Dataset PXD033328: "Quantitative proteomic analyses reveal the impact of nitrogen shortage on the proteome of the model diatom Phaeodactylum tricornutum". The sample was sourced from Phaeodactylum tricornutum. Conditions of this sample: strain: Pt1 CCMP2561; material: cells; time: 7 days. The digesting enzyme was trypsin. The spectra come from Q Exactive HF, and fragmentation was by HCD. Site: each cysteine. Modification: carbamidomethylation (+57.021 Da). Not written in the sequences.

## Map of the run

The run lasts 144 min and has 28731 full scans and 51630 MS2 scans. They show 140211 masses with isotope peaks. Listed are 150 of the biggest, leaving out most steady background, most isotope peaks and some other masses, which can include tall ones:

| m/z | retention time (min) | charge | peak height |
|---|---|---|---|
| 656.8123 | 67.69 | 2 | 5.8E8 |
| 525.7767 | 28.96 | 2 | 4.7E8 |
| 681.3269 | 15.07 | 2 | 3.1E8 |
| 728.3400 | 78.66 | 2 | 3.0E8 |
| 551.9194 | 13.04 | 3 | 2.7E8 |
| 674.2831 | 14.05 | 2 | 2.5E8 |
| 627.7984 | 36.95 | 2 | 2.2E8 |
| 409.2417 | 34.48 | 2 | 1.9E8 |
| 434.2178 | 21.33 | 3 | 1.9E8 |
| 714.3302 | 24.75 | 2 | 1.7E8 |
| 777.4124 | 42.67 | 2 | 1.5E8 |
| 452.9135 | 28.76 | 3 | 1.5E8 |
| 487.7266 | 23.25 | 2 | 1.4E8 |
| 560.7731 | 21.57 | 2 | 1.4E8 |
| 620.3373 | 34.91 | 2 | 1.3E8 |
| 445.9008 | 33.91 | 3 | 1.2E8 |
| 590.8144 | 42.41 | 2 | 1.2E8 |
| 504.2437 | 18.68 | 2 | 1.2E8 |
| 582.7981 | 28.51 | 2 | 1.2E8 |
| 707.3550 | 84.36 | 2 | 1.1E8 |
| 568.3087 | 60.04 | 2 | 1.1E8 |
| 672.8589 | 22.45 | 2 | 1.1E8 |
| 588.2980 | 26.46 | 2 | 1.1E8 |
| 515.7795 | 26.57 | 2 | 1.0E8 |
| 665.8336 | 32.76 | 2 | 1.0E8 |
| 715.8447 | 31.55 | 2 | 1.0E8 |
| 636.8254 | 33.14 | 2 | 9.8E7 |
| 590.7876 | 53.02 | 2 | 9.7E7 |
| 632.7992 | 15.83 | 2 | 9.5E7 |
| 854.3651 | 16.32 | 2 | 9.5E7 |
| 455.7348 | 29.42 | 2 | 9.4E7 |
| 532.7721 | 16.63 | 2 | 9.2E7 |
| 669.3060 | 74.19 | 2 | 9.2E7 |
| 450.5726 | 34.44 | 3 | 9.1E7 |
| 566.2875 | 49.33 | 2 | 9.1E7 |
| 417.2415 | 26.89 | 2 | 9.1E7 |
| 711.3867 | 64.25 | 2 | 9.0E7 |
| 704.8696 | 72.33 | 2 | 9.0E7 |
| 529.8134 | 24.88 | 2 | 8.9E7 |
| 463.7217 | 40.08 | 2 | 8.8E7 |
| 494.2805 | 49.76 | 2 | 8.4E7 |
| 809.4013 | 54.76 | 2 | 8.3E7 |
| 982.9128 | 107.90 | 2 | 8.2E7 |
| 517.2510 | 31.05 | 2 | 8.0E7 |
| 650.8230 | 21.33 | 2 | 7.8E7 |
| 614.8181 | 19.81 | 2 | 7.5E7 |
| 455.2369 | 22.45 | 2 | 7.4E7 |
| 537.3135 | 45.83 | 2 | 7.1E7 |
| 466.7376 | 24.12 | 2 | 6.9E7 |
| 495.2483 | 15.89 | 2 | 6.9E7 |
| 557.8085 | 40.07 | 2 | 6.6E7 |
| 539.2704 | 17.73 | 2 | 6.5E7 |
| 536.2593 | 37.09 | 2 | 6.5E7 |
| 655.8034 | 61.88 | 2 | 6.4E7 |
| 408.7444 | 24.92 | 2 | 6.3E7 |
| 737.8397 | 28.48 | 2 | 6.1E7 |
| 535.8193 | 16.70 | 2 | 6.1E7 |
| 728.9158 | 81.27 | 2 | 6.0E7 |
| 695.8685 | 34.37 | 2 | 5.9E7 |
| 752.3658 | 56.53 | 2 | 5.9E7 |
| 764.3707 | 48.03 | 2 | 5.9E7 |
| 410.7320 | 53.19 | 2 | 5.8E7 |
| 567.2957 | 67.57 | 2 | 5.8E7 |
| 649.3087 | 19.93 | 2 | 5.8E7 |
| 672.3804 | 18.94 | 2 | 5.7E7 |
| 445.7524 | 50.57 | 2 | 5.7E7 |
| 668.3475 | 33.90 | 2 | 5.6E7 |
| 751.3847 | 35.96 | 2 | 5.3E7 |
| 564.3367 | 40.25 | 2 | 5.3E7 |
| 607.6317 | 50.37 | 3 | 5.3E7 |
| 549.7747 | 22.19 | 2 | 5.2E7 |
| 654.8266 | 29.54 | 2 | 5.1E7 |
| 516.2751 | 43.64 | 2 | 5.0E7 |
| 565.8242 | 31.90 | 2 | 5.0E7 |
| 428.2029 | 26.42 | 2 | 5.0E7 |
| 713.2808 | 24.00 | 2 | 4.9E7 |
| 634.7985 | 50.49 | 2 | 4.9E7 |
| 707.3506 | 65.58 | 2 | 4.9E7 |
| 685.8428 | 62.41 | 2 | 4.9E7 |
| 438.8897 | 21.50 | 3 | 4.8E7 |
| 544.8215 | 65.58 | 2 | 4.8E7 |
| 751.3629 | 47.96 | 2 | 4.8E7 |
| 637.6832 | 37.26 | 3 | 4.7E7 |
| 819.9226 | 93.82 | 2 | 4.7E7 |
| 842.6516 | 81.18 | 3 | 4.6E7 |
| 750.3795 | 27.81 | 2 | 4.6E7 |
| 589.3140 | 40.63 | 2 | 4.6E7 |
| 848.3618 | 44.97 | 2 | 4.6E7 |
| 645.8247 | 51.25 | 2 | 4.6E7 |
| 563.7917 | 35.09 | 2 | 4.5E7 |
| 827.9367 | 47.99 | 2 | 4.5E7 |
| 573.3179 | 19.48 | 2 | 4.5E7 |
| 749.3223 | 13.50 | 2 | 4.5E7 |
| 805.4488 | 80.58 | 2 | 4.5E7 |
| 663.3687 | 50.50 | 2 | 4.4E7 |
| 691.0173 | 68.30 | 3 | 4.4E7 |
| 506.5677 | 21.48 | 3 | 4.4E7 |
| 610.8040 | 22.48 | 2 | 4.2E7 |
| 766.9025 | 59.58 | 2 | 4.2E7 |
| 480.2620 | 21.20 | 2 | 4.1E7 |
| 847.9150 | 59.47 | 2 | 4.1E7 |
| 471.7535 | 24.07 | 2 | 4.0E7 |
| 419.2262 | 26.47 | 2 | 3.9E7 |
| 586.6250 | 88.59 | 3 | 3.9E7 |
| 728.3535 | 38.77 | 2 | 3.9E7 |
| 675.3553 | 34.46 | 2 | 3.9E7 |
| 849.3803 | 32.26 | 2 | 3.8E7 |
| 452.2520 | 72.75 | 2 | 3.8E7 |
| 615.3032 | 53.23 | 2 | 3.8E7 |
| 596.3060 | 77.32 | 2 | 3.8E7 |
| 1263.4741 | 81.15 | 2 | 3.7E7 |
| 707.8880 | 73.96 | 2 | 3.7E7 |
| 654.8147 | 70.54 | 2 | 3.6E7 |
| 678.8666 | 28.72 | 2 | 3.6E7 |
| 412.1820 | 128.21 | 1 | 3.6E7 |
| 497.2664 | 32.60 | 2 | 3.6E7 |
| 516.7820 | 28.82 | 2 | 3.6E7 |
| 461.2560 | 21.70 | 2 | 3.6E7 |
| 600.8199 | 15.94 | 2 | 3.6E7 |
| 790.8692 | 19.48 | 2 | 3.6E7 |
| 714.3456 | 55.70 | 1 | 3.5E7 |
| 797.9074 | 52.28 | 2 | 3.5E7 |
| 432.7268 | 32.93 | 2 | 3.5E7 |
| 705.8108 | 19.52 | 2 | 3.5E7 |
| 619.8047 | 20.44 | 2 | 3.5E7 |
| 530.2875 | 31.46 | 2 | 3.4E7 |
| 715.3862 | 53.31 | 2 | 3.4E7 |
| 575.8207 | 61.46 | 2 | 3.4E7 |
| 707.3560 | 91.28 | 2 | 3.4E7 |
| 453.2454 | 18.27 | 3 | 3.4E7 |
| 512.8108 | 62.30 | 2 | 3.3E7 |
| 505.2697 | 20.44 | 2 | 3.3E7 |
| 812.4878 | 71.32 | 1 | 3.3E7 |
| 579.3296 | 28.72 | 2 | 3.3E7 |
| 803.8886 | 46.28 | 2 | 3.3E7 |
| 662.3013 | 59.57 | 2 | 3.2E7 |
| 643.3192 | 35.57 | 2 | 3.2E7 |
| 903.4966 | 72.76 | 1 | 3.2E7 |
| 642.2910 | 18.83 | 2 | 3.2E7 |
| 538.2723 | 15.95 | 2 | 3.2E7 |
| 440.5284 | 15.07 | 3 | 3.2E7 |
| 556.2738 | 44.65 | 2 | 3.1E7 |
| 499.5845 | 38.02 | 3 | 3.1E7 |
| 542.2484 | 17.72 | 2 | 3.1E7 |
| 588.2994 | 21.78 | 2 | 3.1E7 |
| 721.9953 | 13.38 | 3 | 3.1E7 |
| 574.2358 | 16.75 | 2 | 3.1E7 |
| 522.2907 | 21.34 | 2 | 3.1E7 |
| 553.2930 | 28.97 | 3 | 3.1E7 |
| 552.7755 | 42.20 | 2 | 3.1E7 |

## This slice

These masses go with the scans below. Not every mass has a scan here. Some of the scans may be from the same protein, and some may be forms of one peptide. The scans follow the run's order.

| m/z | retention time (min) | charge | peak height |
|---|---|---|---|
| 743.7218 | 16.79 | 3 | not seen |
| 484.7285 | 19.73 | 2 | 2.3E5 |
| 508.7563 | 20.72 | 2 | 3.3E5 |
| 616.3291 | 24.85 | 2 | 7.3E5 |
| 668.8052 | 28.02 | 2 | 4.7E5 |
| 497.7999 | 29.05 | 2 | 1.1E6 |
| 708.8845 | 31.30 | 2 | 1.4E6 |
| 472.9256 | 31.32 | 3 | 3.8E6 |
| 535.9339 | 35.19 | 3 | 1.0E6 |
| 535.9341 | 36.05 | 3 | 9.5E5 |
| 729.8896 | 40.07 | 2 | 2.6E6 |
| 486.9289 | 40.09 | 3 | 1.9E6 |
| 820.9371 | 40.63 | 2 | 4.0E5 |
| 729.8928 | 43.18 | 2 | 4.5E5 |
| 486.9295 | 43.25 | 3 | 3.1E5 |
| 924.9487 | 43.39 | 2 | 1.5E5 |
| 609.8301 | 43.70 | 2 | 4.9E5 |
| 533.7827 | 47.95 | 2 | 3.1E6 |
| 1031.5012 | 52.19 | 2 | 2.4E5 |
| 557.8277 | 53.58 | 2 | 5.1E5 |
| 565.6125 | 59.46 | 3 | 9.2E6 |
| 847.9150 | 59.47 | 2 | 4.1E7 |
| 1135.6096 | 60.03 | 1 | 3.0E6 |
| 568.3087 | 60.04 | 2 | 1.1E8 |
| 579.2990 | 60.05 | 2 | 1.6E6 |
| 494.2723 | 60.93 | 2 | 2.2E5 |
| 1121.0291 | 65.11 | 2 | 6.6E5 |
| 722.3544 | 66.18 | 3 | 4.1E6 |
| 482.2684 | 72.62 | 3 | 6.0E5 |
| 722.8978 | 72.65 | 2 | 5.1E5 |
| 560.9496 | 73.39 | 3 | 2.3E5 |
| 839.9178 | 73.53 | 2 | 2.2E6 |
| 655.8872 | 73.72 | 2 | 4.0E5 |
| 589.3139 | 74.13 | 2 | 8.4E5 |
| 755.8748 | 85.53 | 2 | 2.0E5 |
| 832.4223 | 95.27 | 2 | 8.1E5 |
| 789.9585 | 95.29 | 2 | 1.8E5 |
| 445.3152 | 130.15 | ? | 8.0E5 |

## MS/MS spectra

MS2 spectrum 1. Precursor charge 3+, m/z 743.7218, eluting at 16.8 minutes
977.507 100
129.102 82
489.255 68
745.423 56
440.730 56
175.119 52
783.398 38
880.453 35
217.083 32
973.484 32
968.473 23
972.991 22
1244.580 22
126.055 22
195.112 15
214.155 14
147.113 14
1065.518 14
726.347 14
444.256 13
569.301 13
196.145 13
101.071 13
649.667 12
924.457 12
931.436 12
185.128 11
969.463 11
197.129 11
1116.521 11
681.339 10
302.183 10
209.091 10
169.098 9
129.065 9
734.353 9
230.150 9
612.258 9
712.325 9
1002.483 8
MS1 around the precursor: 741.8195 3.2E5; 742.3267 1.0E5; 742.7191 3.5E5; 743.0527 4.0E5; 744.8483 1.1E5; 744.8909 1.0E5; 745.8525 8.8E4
Interpreted peaks: -
Match: none found

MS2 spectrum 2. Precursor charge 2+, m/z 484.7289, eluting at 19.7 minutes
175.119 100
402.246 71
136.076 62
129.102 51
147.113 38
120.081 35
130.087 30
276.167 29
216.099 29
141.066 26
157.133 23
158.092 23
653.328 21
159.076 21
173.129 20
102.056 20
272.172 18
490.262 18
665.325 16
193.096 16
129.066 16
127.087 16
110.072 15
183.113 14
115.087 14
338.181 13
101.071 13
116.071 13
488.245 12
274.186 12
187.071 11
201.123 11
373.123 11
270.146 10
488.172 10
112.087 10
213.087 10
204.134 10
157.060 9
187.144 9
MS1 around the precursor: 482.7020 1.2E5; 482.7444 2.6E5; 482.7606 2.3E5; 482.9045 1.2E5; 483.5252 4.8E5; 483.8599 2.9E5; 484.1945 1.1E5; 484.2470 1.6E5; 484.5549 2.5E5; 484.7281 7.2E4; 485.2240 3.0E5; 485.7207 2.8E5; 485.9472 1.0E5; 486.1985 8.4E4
Interpreted peaks: 112.087 (imm R-NH3), 136.076 (imm Y), 158.092 (y1-NH3), 175.119 (y1), 193.096 (a2), 276.167 (y2), 488.245 (y4)
Match: GYLM[+15.9949]PDTR 0.90

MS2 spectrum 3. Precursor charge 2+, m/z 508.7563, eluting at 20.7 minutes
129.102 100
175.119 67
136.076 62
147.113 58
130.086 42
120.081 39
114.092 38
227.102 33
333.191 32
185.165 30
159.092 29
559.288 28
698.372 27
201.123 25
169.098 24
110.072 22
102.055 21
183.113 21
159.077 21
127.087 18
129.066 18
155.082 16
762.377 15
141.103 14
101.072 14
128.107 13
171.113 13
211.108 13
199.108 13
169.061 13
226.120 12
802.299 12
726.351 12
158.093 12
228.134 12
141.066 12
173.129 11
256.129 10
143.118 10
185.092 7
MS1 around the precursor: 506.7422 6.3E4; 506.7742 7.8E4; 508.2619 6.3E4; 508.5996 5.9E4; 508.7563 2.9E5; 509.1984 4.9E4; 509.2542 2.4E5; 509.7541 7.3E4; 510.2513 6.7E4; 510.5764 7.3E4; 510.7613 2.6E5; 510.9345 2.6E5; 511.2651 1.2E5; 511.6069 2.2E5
Interpreted peaks: 102.055 (imm E), 129.102 (y1-H2O), 130.086 (y1-NH3), 147.113 (y1), 159.092 (imm W), 226.120 (b2-H2O), 227.102 (b2-NH3), 333.191 (y2), 559.288 (y4)
Match: KDDVPEWK 0.90

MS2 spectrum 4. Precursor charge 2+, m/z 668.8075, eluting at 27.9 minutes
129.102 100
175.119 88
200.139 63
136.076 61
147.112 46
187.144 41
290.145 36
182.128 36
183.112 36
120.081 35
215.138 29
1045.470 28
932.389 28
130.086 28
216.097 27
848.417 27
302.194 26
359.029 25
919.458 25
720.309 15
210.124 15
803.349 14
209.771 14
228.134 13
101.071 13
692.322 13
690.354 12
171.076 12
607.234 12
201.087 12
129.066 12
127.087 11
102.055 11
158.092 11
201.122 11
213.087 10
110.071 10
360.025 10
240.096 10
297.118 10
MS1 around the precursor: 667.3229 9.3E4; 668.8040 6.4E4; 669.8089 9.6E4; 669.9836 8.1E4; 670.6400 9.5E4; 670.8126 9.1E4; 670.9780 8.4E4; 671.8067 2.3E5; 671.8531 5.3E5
Interpreted peaks: 101.071 (a1), 102.055 (imm E), 158.092 (y1-NH3), 175.119 (y1), 200.139 (a2), 210.124 (b2-H2O), 228.134 (b2), 290.145 (y2), 607.234 (y5), 720.309 (y6), 803.349 (y7-CH4SO), 932.389 (y8-CH4SO)
Match: QVIEM[+15.9949]LSDDDR 0.80

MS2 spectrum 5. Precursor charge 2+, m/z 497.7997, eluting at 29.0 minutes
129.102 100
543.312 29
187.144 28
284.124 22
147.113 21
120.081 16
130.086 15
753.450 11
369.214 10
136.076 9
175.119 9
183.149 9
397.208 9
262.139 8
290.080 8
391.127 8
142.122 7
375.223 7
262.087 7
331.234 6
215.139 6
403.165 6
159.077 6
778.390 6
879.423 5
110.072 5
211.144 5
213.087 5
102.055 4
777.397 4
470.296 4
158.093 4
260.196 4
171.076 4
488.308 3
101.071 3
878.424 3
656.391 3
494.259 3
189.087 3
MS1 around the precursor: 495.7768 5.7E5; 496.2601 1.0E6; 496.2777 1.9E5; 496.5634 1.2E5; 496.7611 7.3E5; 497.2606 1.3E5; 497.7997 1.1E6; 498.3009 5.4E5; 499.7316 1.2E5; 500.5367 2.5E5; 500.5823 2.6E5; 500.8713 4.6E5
Interpreted peaks: 129.102 (y1-H2O), 130.086 (y1-NH3), 147.113 (y1), 260.196 (y2), 284.124 (internal PDA), 331.234 (y3), 397.208 (internal IPDA), 494.259 (internal PIPDA), 543.312 (y5), 656.391 (y6), 753.450 (y7)
Match: [+42.0106]-AKPIPDAIK 0.99

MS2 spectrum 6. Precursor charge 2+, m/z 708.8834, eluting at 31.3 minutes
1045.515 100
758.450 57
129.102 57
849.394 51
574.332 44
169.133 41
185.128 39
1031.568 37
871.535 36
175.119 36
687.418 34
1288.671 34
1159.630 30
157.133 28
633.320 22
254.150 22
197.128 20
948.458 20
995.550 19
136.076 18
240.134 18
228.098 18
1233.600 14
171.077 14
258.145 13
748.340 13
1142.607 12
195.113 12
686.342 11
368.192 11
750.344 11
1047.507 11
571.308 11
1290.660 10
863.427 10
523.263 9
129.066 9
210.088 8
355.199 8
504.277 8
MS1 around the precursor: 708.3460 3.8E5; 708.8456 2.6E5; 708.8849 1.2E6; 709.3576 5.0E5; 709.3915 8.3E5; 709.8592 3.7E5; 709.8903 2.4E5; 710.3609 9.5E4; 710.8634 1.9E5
Interpreted peaks: 175.119 (y1), 240.134 (b2-H2O), 258.145 (b2), 368.192 (b3-H2O), 571.308 (y10-H2O++), 574.332 (y5), 687.418 (y6), 758.450 (y7), 871.535 (y8), 1031.568 (y9), 1142.607 (y10-NH3), 1159.630 (y10), 1288.671 (y11)
Match: KEQCLALGTQLR 0.99
Likely also present: LASTPVTDEELSR (2+, m/z 709.36): 185.128 (b2), 504.277 (y4), 633.320 (y5), 849.394 (y7), 948.458 (y8), 1045.515 (y9), 1233.600 (y11)

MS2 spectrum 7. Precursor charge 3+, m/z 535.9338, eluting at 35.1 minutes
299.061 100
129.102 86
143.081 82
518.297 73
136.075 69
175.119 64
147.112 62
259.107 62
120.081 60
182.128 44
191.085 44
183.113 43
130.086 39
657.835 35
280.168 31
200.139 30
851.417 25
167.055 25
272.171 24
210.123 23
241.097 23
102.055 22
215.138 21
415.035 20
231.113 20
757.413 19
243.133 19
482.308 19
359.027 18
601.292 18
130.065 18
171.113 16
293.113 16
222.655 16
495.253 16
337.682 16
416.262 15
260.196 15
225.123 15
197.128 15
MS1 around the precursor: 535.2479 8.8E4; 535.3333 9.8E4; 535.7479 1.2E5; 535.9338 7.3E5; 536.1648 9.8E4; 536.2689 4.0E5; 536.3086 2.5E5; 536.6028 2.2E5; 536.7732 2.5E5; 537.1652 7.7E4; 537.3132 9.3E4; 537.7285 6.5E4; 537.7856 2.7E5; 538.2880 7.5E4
Interpreted peaks: 102.055 (imm E), 175.119 (y1), 200.139 (a2), 210.123 (b2-H2O), 222.655 (y3++), 280.168 (y4++), 337.682 (y5++), 495.253 (y8++)
Match: QVIEM[+15.9949]LSDDDRIR 0.90

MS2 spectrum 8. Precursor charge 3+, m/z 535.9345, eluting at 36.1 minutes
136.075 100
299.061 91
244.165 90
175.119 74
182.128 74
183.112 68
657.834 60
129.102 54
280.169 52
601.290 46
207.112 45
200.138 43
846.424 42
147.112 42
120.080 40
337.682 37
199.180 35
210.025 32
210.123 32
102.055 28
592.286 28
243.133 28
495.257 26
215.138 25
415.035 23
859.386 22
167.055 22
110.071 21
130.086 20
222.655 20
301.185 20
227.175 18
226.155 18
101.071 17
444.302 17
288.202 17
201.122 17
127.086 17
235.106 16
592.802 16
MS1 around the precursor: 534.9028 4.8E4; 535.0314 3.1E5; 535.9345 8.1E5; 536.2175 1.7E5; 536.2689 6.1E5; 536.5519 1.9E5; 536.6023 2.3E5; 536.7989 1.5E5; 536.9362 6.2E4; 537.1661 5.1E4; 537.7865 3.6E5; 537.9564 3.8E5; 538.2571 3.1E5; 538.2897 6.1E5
Same precursor as scan 7. The peaks in common include that scan's y1, y3++, y4++, y5++ and y8++.
Interpreted peaks: 101.071 (a1), 102.055 (imm E), 175.119 (y1), 200.138 (a2), 210.123 (b2-H2O), 222.655 (y3++), 280.169 (y4++), 288.202 (y2), 337.682 (y5++), 444.302 (y3), 495.257 (y8++), 859.386 (y7-NH3)
Match: QVIEM[+15.9949]LSDDDRIR 0.99

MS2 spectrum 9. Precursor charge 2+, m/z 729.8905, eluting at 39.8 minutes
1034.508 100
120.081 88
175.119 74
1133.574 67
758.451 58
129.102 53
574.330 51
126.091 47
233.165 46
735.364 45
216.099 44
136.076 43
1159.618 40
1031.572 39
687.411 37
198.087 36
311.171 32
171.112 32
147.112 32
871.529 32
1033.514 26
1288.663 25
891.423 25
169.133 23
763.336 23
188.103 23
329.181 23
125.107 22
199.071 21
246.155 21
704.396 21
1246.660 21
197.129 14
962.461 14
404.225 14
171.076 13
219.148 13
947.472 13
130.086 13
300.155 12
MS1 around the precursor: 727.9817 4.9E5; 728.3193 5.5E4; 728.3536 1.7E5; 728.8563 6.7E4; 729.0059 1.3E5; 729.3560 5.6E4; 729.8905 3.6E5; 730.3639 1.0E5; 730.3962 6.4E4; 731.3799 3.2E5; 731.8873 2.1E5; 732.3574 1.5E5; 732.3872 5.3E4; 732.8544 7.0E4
Compared with scan 6, the neutral mass is about 42.01 Da heavier. Recurring here: scan 6's y1, y5, y6, y7, y8, y9, y10 and y11. Shifted by that mass: that scan's b2 to 300.155.
Interpreted peaks: 171.112 (b1), 175.119 (y1), 300.155 (b2), 574.330 (y5), 687.411 (y6), 758.451 (y7), 871.529 (y8), 1031.572 (y9), 1159.618 (y10), 1288.663 (y11)
Match: [+42.0106]-KEQCLALGTQLR 0.90

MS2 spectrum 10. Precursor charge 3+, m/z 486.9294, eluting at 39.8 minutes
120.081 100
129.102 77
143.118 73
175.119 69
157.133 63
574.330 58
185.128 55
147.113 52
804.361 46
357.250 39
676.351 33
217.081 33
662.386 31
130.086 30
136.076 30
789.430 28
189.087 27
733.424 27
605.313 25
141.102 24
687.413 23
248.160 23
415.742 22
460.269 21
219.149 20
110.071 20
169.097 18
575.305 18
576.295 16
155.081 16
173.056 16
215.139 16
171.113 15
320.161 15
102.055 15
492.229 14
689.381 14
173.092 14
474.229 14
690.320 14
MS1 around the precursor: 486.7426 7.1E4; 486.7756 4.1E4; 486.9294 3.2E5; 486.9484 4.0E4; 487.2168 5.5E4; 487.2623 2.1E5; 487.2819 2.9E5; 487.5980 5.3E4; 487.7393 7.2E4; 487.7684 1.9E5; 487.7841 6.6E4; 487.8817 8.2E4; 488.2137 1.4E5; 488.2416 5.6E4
Interpreted peaks: -
Match: no reliable match

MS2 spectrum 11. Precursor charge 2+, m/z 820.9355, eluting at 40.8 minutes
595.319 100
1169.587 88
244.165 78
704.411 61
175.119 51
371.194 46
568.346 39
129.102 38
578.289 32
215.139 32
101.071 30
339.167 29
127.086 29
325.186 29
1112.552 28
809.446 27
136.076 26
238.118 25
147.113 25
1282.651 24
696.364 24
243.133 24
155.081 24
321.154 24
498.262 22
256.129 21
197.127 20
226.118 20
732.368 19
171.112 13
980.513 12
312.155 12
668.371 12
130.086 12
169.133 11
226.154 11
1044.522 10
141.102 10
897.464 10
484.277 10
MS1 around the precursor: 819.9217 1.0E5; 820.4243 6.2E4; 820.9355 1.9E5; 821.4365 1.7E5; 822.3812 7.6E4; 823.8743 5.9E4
Interpreted peaks: 101.071 (imm Q), 129.102 (y1-H2O), 130.086 (y1-NH3), 147.113 (y1), 215.139 (a2), 226.154 (y2-H2O), 243.133 (b2), 244.165 (y2), 325.186 (internal PVQ), 371.194 (b3), 484.277 (b4), 568.346 (y5), 980.513 (y9-CH4SO), 1044.522 (y9)
Match: IEQLLM[+15.9949]NNTPVQPK 0.98

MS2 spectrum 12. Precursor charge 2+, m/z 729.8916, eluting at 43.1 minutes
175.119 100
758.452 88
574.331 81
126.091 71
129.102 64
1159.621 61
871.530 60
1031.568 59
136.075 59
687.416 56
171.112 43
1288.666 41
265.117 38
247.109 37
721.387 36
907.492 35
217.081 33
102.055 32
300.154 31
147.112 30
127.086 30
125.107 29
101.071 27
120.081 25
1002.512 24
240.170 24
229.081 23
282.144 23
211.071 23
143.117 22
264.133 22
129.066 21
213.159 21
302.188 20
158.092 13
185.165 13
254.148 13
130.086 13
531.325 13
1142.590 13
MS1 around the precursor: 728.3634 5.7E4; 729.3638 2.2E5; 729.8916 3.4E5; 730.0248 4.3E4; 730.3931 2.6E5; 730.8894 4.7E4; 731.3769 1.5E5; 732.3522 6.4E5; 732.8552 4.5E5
The same precursor as scan 9, but 3 min later. Recurring here: scan 9's y1, y5, y6, y7, y8, y9, y10 and y11.
Interpreted peaks: 101.071 (imm Q), 102.055 (imm E), 143.117 (a1), 158.092 (y1-NH3), 171.112 (b1), 175.119 (y1), 282.144 (b2-H2O), 300.154 (b2), 574.331 (y5), 687.416 (y6), 758.452 (y7), 871.530 (y8), 1031.568 (y9), 1142.590 (y10-NH3), 1159.621 (y10), 1288.666 (y11)
Match: [+42.0106]-KEQCLALGTQLR 0.90

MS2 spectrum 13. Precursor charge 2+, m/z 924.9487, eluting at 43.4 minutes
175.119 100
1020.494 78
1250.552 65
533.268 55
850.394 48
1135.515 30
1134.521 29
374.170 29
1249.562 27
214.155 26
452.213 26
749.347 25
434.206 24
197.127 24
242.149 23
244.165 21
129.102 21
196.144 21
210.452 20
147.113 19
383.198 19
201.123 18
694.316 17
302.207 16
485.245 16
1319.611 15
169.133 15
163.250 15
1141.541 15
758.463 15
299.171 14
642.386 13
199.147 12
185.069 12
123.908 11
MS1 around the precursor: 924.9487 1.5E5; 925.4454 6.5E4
Interpreted peaks: 175.119 (y1), 201.123 (internal SL), 214.155 (a2), 242.149 (b2), 299.171 (b3), 383.198 (b4-NH3), 533.268 (y5), 749.347 (y7), 850.394 (y8), 1020.494 (y10), 1249.562 (y12)
Match: QLGTSLDNGLTTDEASAR 0.99

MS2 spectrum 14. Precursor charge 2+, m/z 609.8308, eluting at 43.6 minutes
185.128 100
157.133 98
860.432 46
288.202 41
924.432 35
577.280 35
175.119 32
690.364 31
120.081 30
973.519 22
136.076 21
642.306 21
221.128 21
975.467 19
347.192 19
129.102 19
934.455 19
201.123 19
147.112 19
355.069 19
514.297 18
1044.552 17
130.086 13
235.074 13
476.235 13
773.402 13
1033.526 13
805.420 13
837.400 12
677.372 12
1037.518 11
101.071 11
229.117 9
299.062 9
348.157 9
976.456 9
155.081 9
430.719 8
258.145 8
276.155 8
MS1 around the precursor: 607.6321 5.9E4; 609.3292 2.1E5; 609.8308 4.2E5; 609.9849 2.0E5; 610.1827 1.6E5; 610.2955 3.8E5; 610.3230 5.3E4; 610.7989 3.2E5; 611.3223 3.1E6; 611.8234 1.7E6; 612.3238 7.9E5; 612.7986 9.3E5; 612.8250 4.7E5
Interpreted peaks: 101.071 (imm Q), 136.076 (imm Y), 157.133 (a2), 175.119 (y1), 185.128 (b2), 201.123 (internal VE-CO), 229.117 (internal VE), 288.202 (y2), 514.297 (y4), 805.420 (y6), 934.455 (y7), 1033.526 (y8)
Match: AIVEQYPELR isolated at M+1 0.99

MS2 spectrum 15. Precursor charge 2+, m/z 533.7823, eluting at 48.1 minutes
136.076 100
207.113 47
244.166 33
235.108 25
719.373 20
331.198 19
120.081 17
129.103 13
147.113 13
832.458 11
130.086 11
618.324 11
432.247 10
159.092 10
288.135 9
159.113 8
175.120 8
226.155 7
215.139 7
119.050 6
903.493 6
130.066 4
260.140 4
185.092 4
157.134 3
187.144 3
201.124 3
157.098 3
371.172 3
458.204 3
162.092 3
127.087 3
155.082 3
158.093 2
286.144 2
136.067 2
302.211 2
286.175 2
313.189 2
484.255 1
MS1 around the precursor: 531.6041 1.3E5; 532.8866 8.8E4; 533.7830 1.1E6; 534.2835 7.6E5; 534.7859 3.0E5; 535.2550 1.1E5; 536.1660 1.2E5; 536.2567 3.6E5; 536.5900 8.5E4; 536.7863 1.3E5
Interpreted peaks: 129.103 (y1-H2O), 130.086 (y1-NH3), 136.076 (imm Y), 147.113 (y1), 157.098 (internal SP-CO), 159.092 (imm W), 185.092 (internal SP), 187.144 (internal IT-CO), 207.113 (a2), 215.139 (internal IT), 226.155 (y2-H2O), 235.108 (b2), 244.166 (y2), 260.140 (internal TW-CO), 286.175 (internal AIT), 288.135 (internal TW), 313.189 (y3-H2O), 331.198 (y3), 432.247 (y4), 618.324 (y5), 719.373 (y6), 832.458 (y7), 903.493 (y8)
Match: YAITWTSPK 0.99

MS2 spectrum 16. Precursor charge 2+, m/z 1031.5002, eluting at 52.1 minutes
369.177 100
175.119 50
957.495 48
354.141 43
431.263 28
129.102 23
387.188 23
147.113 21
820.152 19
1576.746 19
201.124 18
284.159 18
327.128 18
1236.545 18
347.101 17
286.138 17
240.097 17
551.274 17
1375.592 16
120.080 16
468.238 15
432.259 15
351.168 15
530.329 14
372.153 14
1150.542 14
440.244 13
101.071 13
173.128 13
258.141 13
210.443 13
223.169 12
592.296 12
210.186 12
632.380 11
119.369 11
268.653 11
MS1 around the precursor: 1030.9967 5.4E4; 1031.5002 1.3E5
Interpreted peaks: 101.071 (imm Q), 129.102 (y1-H2O), 147.113 (y1), 258.141 (a3), 286.138 (b3), 327.128 (internal PND), 369.177 (b4-H2O), 387.188 (b4), 431.263 (y4), 468.238 (b5-H2O), 530.329 (y5), 957.495 (y9), 1375.592 (y12)
Match: DGLTVTVECEPNDTVGQVK isolated at M+1 0.90

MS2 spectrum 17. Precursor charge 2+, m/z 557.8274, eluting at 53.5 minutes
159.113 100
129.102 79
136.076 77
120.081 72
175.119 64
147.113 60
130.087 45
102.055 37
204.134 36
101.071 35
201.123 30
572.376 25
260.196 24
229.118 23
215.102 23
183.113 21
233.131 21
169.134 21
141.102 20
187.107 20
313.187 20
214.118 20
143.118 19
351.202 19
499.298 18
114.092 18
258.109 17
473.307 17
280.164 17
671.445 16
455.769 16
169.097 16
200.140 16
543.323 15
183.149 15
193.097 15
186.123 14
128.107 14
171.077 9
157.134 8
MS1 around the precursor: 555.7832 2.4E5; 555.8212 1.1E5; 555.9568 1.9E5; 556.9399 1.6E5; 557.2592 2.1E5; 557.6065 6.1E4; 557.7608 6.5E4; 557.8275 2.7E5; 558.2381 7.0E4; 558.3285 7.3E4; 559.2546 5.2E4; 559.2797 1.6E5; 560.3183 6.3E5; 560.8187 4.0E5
Interpreted peaks: 101.071 (imm Q), 102.055 (imm E), 129.102 (y1-H2O), 130.087 (y1-NH3), 147.113 (y1), 159.113 (a2), 169.097 (b2-H2O), 187.107 (b2), 260.196 (y2), 313.187 (internal VVN), 455.769 (y8-H2O++), 473.307 (y4), 572.376 (y5), 671.445 (y6)
Match: SVQEVVNVLK 0.99

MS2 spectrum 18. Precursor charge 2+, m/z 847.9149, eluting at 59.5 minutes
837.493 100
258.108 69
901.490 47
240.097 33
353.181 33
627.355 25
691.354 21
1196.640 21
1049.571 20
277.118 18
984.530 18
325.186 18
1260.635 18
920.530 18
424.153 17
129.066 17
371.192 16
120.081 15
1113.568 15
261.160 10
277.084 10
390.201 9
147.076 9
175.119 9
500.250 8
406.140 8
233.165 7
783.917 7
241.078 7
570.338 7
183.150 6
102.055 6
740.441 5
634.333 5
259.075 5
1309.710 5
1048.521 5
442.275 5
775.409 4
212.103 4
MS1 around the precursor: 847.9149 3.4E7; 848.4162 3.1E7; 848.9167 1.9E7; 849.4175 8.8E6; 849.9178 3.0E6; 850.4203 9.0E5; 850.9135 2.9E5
Interpreted peaks: 102.055 (a1), 120.081 (imm F), 129.066 (internal GA), 175.119 (y1), 233.165 (internal IF-CO), 240.097 (b2-H2O), 241.078 (b2-NH3), 258.108 (b2), 259.075 (internal EM[+15.9949]-H2O), 261.160 (internal IF), 277.084 (internal EM[+15.9949]), 277.118 (internal FE), 325.186 (internal PIGG), 353.181 (b3-H2O), 371.192 (b3), 390.201 (internal IFE), 406.140 (internal FEM[+15.9949]-H2O), 424.153 (internal FEM[+15.9949]), 442.275 (y4-CH4SO), 500.250 (b4-H2O), 570.338 (y6-CH4SO), 627.355 (y7-CH4SO), 634.333 (y6), 691.354 (y7), 740.441 (y8-CH4SO), 837.493 (y9-CH4SO), 901.490 (y9), 984.530 (y10-CH4SO), 1048.521 (y10), 1113.568 (y11-CH4SO), 1260.635 (y12-CH4SO)
Match: EQIFEM[+15.9949]PIGGAAIM[+15.9949]R 0.99

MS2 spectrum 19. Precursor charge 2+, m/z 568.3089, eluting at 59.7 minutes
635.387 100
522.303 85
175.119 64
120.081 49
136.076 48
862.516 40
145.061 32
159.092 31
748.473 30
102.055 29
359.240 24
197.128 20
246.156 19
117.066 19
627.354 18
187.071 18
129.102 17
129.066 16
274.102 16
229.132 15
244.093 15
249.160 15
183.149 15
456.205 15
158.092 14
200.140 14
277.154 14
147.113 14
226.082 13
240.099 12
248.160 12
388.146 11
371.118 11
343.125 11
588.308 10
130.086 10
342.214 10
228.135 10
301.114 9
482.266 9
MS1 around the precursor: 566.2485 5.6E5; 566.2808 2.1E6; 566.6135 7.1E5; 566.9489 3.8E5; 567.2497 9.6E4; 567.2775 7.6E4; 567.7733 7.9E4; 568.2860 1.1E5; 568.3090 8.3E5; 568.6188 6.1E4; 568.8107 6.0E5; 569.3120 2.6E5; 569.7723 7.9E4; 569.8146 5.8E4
Interpreted peaks: 102.055 (imm E), 117.066 (a2), 136.076 (imm Y), 145.061 (b2), 158.092 (y1-NH3), 175.119 (y1), 187.071 (internal GE), 200.140 (internal NL-CO), 226.082 (internal EN-H2O), 228.135 (internal NL), 229.132 (y2-NH3), 244.093 (internal EN), 246.156 (y2), 249.160 (internal LY-CO), 274.102 (b3), 277.154 (internal LY), 301.114 (internal GEN), 342.214 (y3-NH3), 359.240 (y3), 371.118 (b4-NH3), 388.146 (b4), 522.303 (y4), 635.387 (y5), 748.473 (y6), 862.516 (y7)
Match: SGENLLYLAR 0.99

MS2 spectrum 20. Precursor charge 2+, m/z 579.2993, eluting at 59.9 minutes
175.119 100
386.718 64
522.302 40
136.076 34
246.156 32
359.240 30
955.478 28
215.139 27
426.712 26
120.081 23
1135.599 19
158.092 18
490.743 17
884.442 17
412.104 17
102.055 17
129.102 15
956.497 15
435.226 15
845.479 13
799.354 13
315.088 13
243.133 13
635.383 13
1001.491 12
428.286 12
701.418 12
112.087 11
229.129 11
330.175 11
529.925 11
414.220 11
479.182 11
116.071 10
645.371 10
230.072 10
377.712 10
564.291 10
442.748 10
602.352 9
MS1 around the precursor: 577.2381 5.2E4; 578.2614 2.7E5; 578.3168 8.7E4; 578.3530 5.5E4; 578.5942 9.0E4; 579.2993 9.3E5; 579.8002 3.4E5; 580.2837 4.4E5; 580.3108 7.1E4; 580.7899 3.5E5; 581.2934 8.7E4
Relative to scan 19, this peptide measures about 21.98 Da heavier. The peaks in common include scan 19's y1, y2, y3, y4 and y5.
Interpreted peaks: 112.087 (imm R-NH3), 136.076 (imm Y), 158.092 (y1-NH3), 175.119 (y1), 229.129 (y2-NH3), 246.156 (y2), 359.240 (y3), 522.302 (y4), 635.383 (y5), 799.354 (b7), 845.479 (y7-NH3)
Match: SGENLLYLAR + a sodium ion in place of a proton (+21.982 Da) (site open) 0.90

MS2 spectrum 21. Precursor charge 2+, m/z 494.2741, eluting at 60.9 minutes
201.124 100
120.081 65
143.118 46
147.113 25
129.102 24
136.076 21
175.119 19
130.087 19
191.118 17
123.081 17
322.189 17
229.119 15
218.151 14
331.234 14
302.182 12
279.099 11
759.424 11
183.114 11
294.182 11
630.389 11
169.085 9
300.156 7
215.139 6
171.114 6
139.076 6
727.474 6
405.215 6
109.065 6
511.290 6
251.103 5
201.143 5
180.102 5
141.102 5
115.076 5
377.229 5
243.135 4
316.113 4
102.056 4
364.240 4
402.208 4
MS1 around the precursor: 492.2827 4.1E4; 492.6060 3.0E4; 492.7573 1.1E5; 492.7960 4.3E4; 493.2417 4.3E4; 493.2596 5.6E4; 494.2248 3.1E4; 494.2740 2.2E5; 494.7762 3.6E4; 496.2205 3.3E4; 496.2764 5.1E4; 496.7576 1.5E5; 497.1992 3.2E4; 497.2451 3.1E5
Interpreted peaks: 102.056 (imm E), 129.102 (y1-H2O), 130.087 (y1-NH3), 147.113 (y1), 201.124 (a2), 218.151 (y2), 229.119 (b2), 300.156 (internal ADL), 316.113 (internal EAD), 331.234 (y3), 630.389 (y6), 759.424 (y7)
Match: DLEADLLAK 0.90

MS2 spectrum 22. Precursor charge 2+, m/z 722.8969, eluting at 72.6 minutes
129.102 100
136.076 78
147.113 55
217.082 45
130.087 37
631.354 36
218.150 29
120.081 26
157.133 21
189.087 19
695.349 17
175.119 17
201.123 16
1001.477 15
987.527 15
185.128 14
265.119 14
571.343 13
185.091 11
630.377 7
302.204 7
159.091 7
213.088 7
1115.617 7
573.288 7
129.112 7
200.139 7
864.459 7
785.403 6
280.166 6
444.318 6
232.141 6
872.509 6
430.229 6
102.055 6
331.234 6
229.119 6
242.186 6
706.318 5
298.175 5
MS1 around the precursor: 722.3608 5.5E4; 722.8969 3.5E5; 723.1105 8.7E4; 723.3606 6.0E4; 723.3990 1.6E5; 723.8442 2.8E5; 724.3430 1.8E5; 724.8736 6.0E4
Compared with scan 21, this peptide measures about 457.25 Da heavier. Shared peaks include scan 21's y1, y2, y3 and y6.
Interpreted peaks: 102.055 (imm E), 129.102 (y1-H2O), 130.087 (y1-NH3), 147.113 (y1), 189.087 (a2), 200.139 (y2-H2O), 201.123 (y2-NH3), 217.082 (b2), 218.150 (y2), 331.234 (y3), 444.318 (y4), 573.288 (b5), 630.377 (y6), 872.509 (y8), 987.527 (y9), 1001.477 (b9)
Match: SEIKDLEADLLAK 0.99

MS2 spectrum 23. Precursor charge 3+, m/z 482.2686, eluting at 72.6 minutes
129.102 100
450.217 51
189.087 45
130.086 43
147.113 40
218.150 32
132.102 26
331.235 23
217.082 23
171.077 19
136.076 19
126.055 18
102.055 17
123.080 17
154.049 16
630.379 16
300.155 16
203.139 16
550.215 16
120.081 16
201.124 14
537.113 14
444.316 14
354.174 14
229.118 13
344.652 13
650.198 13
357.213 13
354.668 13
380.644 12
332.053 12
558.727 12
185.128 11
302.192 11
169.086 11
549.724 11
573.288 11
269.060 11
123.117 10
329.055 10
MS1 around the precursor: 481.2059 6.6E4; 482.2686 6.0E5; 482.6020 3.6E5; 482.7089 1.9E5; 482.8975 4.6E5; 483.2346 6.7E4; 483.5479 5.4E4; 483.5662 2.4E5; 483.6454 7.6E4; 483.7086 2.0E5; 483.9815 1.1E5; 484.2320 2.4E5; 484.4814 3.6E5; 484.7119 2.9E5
The same neutral mass as scan 22, in a different charge state and at about the same time. Recurring here: scan 22's b2, b5, y1, y2, y3, y4 and y6.
Interpreted peaks: 102.055 (imm E), 129.102 (y1-H2O), 130.086 (y1-NH3), 147.113 (y1), 189.087 (a2), 201.124 (y2-NH3), 217.082 (b2), 218.150 (y2), 300.155 (internal ADL), 331.235 (y3), 357.213 (internal IKD), 444.316 (y4), 573.288 (b5), 630.379 (y6)
Match: SEIKDLEADLLAK 0.99

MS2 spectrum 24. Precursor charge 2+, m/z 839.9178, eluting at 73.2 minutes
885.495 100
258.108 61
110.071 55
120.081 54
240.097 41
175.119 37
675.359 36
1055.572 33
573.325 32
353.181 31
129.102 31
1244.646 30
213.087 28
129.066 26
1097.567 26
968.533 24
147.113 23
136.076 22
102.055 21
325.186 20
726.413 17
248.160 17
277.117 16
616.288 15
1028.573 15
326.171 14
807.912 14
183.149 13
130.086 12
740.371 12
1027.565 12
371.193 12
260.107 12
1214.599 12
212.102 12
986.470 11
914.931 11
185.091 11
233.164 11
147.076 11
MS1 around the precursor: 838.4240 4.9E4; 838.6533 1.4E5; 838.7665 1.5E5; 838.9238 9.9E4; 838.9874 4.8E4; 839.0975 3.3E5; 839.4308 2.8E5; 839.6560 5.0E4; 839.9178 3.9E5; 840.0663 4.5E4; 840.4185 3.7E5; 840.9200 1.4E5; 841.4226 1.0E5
Against scan 18, the neutral mass is about 15.99 Da lighter. The peaks in common include that scan's b2, b3 and y1. Moved by the same mass: that scan's y7 to 675.359, y9 to 885.495.
Interpreted peaks: 102.055 (a1), 120.081 (imm F), 129.066 (internal GA), 175.119 (y1), 240.097 (b2-H2O), 258.108 (b2), 277.117 (internal FE), 325.186 (internal PIGG), 353.181 (b3-H2O), 371.193 (b3), 675.359 (y7), 885.495 (y9), 968.533 (y10-CH4SO), 986.470 (b8-H2O), 1244.646 (y12-CH4SO)
Match: EQIFEM[+15.9949]PIGGAAIMR 0.90

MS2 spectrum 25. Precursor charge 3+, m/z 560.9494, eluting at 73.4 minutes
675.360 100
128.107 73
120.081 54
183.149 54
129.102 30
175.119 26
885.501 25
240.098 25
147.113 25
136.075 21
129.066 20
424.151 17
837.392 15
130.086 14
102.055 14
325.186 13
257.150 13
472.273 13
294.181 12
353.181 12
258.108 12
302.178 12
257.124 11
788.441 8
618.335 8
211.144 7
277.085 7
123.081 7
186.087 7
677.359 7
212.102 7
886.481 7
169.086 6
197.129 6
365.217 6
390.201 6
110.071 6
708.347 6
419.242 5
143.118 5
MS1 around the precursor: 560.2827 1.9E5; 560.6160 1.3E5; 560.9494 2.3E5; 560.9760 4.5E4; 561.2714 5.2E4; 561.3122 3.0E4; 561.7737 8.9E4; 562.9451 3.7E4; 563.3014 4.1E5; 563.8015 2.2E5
Interpreted peaks: 102.055 (a1), 120.081 (imm F), 129.066 (internal GA), 175.119 (y1), 183.149 (internal PI-CO), 186.087 (internal GGA), 211.144 (internal PI), 240.098 (b2-H2O), 257.124 (internal GGAA), 258.108 (b2), 277.085 (internal EM[+15.9949]), 325.186 (internal PIGG), 353.181 (b3-H2O), 390.201 (internal IFE), 419.242 (y3), 424.151 (internal FEM[+15.9949]), 472.273 (y4-H2O), 618.335 (y6), 675.360 (y7), 788.441 (y8), 885.501 (y9)
Match: EQIFEM[+15.9949]PIGGAAIMR isolated at M+2 0.99

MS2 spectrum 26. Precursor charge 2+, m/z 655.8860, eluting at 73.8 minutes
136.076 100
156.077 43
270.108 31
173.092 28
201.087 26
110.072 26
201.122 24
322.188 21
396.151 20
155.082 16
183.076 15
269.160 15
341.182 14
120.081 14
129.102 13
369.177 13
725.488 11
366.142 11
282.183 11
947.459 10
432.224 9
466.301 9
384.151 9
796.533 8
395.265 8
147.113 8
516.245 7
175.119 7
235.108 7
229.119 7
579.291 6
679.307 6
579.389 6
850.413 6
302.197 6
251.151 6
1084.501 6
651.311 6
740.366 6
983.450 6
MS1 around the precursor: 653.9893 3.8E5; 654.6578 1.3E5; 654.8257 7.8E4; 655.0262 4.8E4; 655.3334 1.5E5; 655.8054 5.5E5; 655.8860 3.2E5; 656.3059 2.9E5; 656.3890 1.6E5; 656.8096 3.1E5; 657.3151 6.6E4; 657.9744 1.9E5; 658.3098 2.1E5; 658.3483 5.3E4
Interpreted peaks: 129.102 (y1-H2O), 147.113 (y1), 173.092 (a2), 183.076 (b2-H2O), 201.087 (b2), 201.122 (y2-NH3), 282.183 (internal IAP), 384.151 (b4-H2O), 395.265 (internal PALL), 579.389 (internal PALLLA), 725.488 (y7), 796.533 (y8)
Match: EANSIAPALLLAK 0.85

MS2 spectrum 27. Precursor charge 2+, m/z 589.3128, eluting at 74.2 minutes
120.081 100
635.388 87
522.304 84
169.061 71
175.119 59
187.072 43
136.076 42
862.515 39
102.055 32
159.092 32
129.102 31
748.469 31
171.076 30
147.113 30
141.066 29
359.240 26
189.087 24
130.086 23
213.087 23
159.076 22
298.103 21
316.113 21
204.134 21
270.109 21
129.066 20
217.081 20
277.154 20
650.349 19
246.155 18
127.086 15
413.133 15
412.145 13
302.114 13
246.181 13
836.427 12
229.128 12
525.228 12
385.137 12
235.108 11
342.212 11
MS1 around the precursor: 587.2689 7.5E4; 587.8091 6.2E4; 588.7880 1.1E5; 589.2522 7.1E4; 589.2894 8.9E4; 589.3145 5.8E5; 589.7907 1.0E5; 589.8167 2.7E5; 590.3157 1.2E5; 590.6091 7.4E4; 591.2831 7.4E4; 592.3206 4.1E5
Against scan 19, the neutral mass is about 42.01 Da heavier. Recurring here: scan 19's y1, y2, y3, y4, y5, y6 and y7. Moved by the same mass: that scan's b2 to 187.072, b3 to 316.113.
Interpreted peaks: 102.055 (a1), 136.076 (imm Y), 159.076 (a2), 169.061 (b2-H2O), 175.119 (y1), 187.072 (b2), 229.128 (y2-NH3), 246.155 (y2), 277.154 (internal LY), 298.103 (b3-H2O), 316.113 (b3), 342.212 (y3-NH3), 359.240 (y3), 412.145 (b4-H2O), 413.133 (b4-NH3), 522.304 (y4), 525.228 (b5-H2O), 635.388 (y5), 748.469 (y6), 862.515 (y7)
Match: [+42.0106]-SGENLLYLAR 0.80

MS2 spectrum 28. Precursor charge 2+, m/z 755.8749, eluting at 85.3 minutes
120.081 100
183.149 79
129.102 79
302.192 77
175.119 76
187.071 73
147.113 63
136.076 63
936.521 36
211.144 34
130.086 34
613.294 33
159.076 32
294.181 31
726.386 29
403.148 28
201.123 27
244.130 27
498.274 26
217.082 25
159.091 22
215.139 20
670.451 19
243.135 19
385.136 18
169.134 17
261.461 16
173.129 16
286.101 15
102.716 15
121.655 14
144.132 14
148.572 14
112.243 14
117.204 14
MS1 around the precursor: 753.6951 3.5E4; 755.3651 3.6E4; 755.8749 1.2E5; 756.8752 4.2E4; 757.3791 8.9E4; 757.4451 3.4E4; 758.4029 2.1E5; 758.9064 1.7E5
Interpreted peaks: 120.081 (imm F), 129.102 (y1-H2O), 130.086 (y1-NH3), 147.113 (y1), 159.076 (a2), 183.149 (internal PI-CO), 187.071 (b2), 211.144 (internal PI), 217.082 (internal DT), 294.181 (y2), 385.136 (b4-H2O), 403.148 (b4), 498.274 (y4), 613.294 (y5), 726.386 (y6), 936.521 (y8)
Match: DADTATPILN[+0.9840]GFFK 0.99

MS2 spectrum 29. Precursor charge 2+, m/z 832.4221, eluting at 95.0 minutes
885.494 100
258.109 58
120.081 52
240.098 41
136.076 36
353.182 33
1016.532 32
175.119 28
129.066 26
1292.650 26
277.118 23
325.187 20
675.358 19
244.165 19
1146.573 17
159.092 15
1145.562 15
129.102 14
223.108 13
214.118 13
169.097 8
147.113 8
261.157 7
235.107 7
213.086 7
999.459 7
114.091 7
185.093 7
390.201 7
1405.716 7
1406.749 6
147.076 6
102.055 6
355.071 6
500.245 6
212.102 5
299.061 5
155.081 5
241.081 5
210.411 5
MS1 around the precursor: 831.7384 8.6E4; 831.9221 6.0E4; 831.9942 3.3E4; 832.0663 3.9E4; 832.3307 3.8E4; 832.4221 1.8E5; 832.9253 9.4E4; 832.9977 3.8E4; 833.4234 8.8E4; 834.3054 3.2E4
Interpreted peaks: 102.055 (a1), 120.081 (imm F), 129.066 (internal GA), 175.119 (y1), 240.098 (b2-H2O), 241.081 (b2-NH3), 258.109 (b2), 261.157 (internal IF), 277.118 (internal FE), 325.187 (internal PIGG), 353.182 (b3-H2O), 390.201 (internal IFE), 500.245 (b4-H2O), 675.358 (y7), 885.494 (y9), 1016.532 (y10), 1145.562 (y11), 1146.573 (y11 iso1), 1292.650 (y12), 1405.716 (y13)
Match: EQIFEMPIGGAAIMR isolated at M+1 0.99

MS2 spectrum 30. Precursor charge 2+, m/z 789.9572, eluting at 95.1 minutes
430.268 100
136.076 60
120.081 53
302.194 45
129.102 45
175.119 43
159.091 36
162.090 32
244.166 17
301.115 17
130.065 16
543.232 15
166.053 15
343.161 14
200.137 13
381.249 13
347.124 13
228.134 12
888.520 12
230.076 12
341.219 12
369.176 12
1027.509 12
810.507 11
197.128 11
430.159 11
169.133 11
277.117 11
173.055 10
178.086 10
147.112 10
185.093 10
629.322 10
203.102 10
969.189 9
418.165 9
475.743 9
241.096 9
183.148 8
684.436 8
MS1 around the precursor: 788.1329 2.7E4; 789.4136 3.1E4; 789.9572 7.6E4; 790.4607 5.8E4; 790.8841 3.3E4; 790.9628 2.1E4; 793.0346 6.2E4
Interpreted peaks: 129.102 (y1-H2O), 147.112 (y1), 200.137 (a2), 228.134 (b2), 301.115 (internal NDA), 343.161 (b3), 381.249 (internal ILGP), 430.159 (internal NDAE), 430.268 (y4), 543.232 (b5), 810.507 (y8)
Match: INDAEILGPLIPSVK 0.90

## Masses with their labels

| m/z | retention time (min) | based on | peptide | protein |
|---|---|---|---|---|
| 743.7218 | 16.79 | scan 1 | not assigned | - |
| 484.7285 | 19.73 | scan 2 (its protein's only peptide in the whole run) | GYLM[+15.9949]PDTR | UBL3-like ubiquitin domain-containing protein (B7G0P2) (rests on one peptide) |
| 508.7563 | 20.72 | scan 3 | KDDVPEWK | Uncharacterized protein (B7FRG5) |
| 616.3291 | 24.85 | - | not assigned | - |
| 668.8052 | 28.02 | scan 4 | QVIEM[+15.9949]LSDDDR (uncertain) | ENTH domain-containing protein (A0A8J9T609), if the peptide is right |
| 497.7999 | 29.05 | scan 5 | [+42.0106]-AKPIPDAIK | Uncharacterized protein (B7FRG5) |
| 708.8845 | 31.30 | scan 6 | KEQCLALGTQLR | psaD |
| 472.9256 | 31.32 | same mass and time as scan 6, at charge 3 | KEQCLALGTQLR | psaD |
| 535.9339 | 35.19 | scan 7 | QVIEM[+15.9949]LSDDDRIR | ENTH domain-containing protein (A0A8J9T609) |
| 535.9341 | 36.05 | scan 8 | QVIEM[+15.9949]LSDDDRIR | ENTH domain-containing protein (A0A8J9T609) |
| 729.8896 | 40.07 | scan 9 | [+42.0106]-KEQCLALGTQLR | psaD |
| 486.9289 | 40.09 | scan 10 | not assigned | - |
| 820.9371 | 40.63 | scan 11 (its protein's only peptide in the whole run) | IEQLLM[+15.9949]NNTPVQPK | Uncharacterized protein (B7G7A7) (rests on one peptide) |
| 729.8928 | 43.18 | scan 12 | [+42.0106]-KEQCLALGTQLR | psaD |
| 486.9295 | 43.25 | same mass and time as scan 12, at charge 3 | [+42.0106]-KEQCLALGTQLR | psaD |
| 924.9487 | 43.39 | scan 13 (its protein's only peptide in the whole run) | QLGTSLDNGLTTDEASAR | Uncharacterized protein (B7G5B9) (rests on one peptide) |
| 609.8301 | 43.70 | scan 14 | AIVEQYPELR isolated at M+1 | COPbeta |
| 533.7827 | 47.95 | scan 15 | YAITWTSPK | psaD |
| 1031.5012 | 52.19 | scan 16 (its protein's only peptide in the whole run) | DGLTVTVECEPNDTVGQVK isolated at M+1 | UBL3-like ubiquitin domain-containing protein (B7G0P2) (rests on one peptide) |
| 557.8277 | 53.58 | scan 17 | SVQEVVNVLK | COPbeta |
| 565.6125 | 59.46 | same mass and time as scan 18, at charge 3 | EQIFEM[+15.9949]PIGGAAIM[+15.9949]R | psaD |
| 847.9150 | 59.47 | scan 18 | EQIFEM[+15.9949]PIGGAAIM[+15.9949]R | psaD |
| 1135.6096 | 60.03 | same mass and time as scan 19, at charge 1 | SGENLLYLAR | psaD |
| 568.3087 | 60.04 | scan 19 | SGENLLYLAR | psaD |
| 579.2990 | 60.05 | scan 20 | SGENLLYLAR with a sodium ion in place of a proton (+21.982 Da); the site is not settled | psaD |
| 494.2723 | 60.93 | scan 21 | DLEADLLAK | Uncharacterized protein (B7FRG5) |
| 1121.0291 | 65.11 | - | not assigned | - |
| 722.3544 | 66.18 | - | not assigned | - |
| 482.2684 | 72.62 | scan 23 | SEIKDLEADLLAK | Uncharacterized protein (B7FRG5) |
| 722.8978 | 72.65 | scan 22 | SEIKDLEADLLAK | Uncharacterized protein (B7FRG5) |
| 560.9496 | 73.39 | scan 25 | EQIFEM[+15.9949]PIGGAAIMR isolated at M+2 | psaD |
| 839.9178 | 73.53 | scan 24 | EQIFEM[+15.9949]PIGGAAIMR | psaD |
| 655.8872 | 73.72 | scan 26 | EANSIAPALLLAK | Serine/threonine protein phosphatase 2A regulatory subunit (A0A8J9SHK1) |
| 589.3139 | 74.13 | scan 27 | [+42.0106]-SGENLLYLAR (uncertain) | psaD, if the peptide is right |
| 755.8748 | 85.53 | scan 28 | DADTATPILN[+0.9840]GFFK | Serine/threonine protein phosphatase 2A regulatory subunit (A0A8J9SHK1) |
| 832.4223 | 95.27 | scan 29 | EQIFEMPIGGAAIMR isolated at M+1 | psaD |
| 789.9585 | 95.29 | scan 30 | INDAEILGPLIPSVK | COPbeta |
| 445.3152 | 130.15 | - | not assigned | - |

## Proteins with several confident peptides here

- Scans 2 and 16: 2 peptides of UBL3-like ubiquitin domain-containing protein (PHATRDRAFT_46277, B7G0P2). These scans cover residues 87-105 and 133-140 of its 217 residues.
- Scans 3, 5, 21, 22 and 23: 4 peptides of Uncharacterized protein (PHATRDRAFT_42487, B7FRG5). These scans cover residues 2-10, 33-45 and 159-166 of its 199 residues.
- Scans 6, 9, 12, 15, 18, 19, 20, 24, 25 and 29: 4 peptides of Photosystem I reaction center subunit II (psaD, A0A6B9XSC4). These scans cover residues 29-74 of its 139 residues. Scan 27 may belong here too.
- Scans 14, 17 and 30: 3 peptides of Coatomer subunit beta (COPbeta, B7FZV8). These scans cover residues 149-163, 373-382 and 446-455 of its 978 residues.
- Scans 26 and 28: 2 peptides of Serine/threonine protein phosphatase 2A regulatory subunit (PTTT1_LOCUS55656, A0A8J9SHK1). These scans cover residues 249-262 and 410-422 of its 422 residues.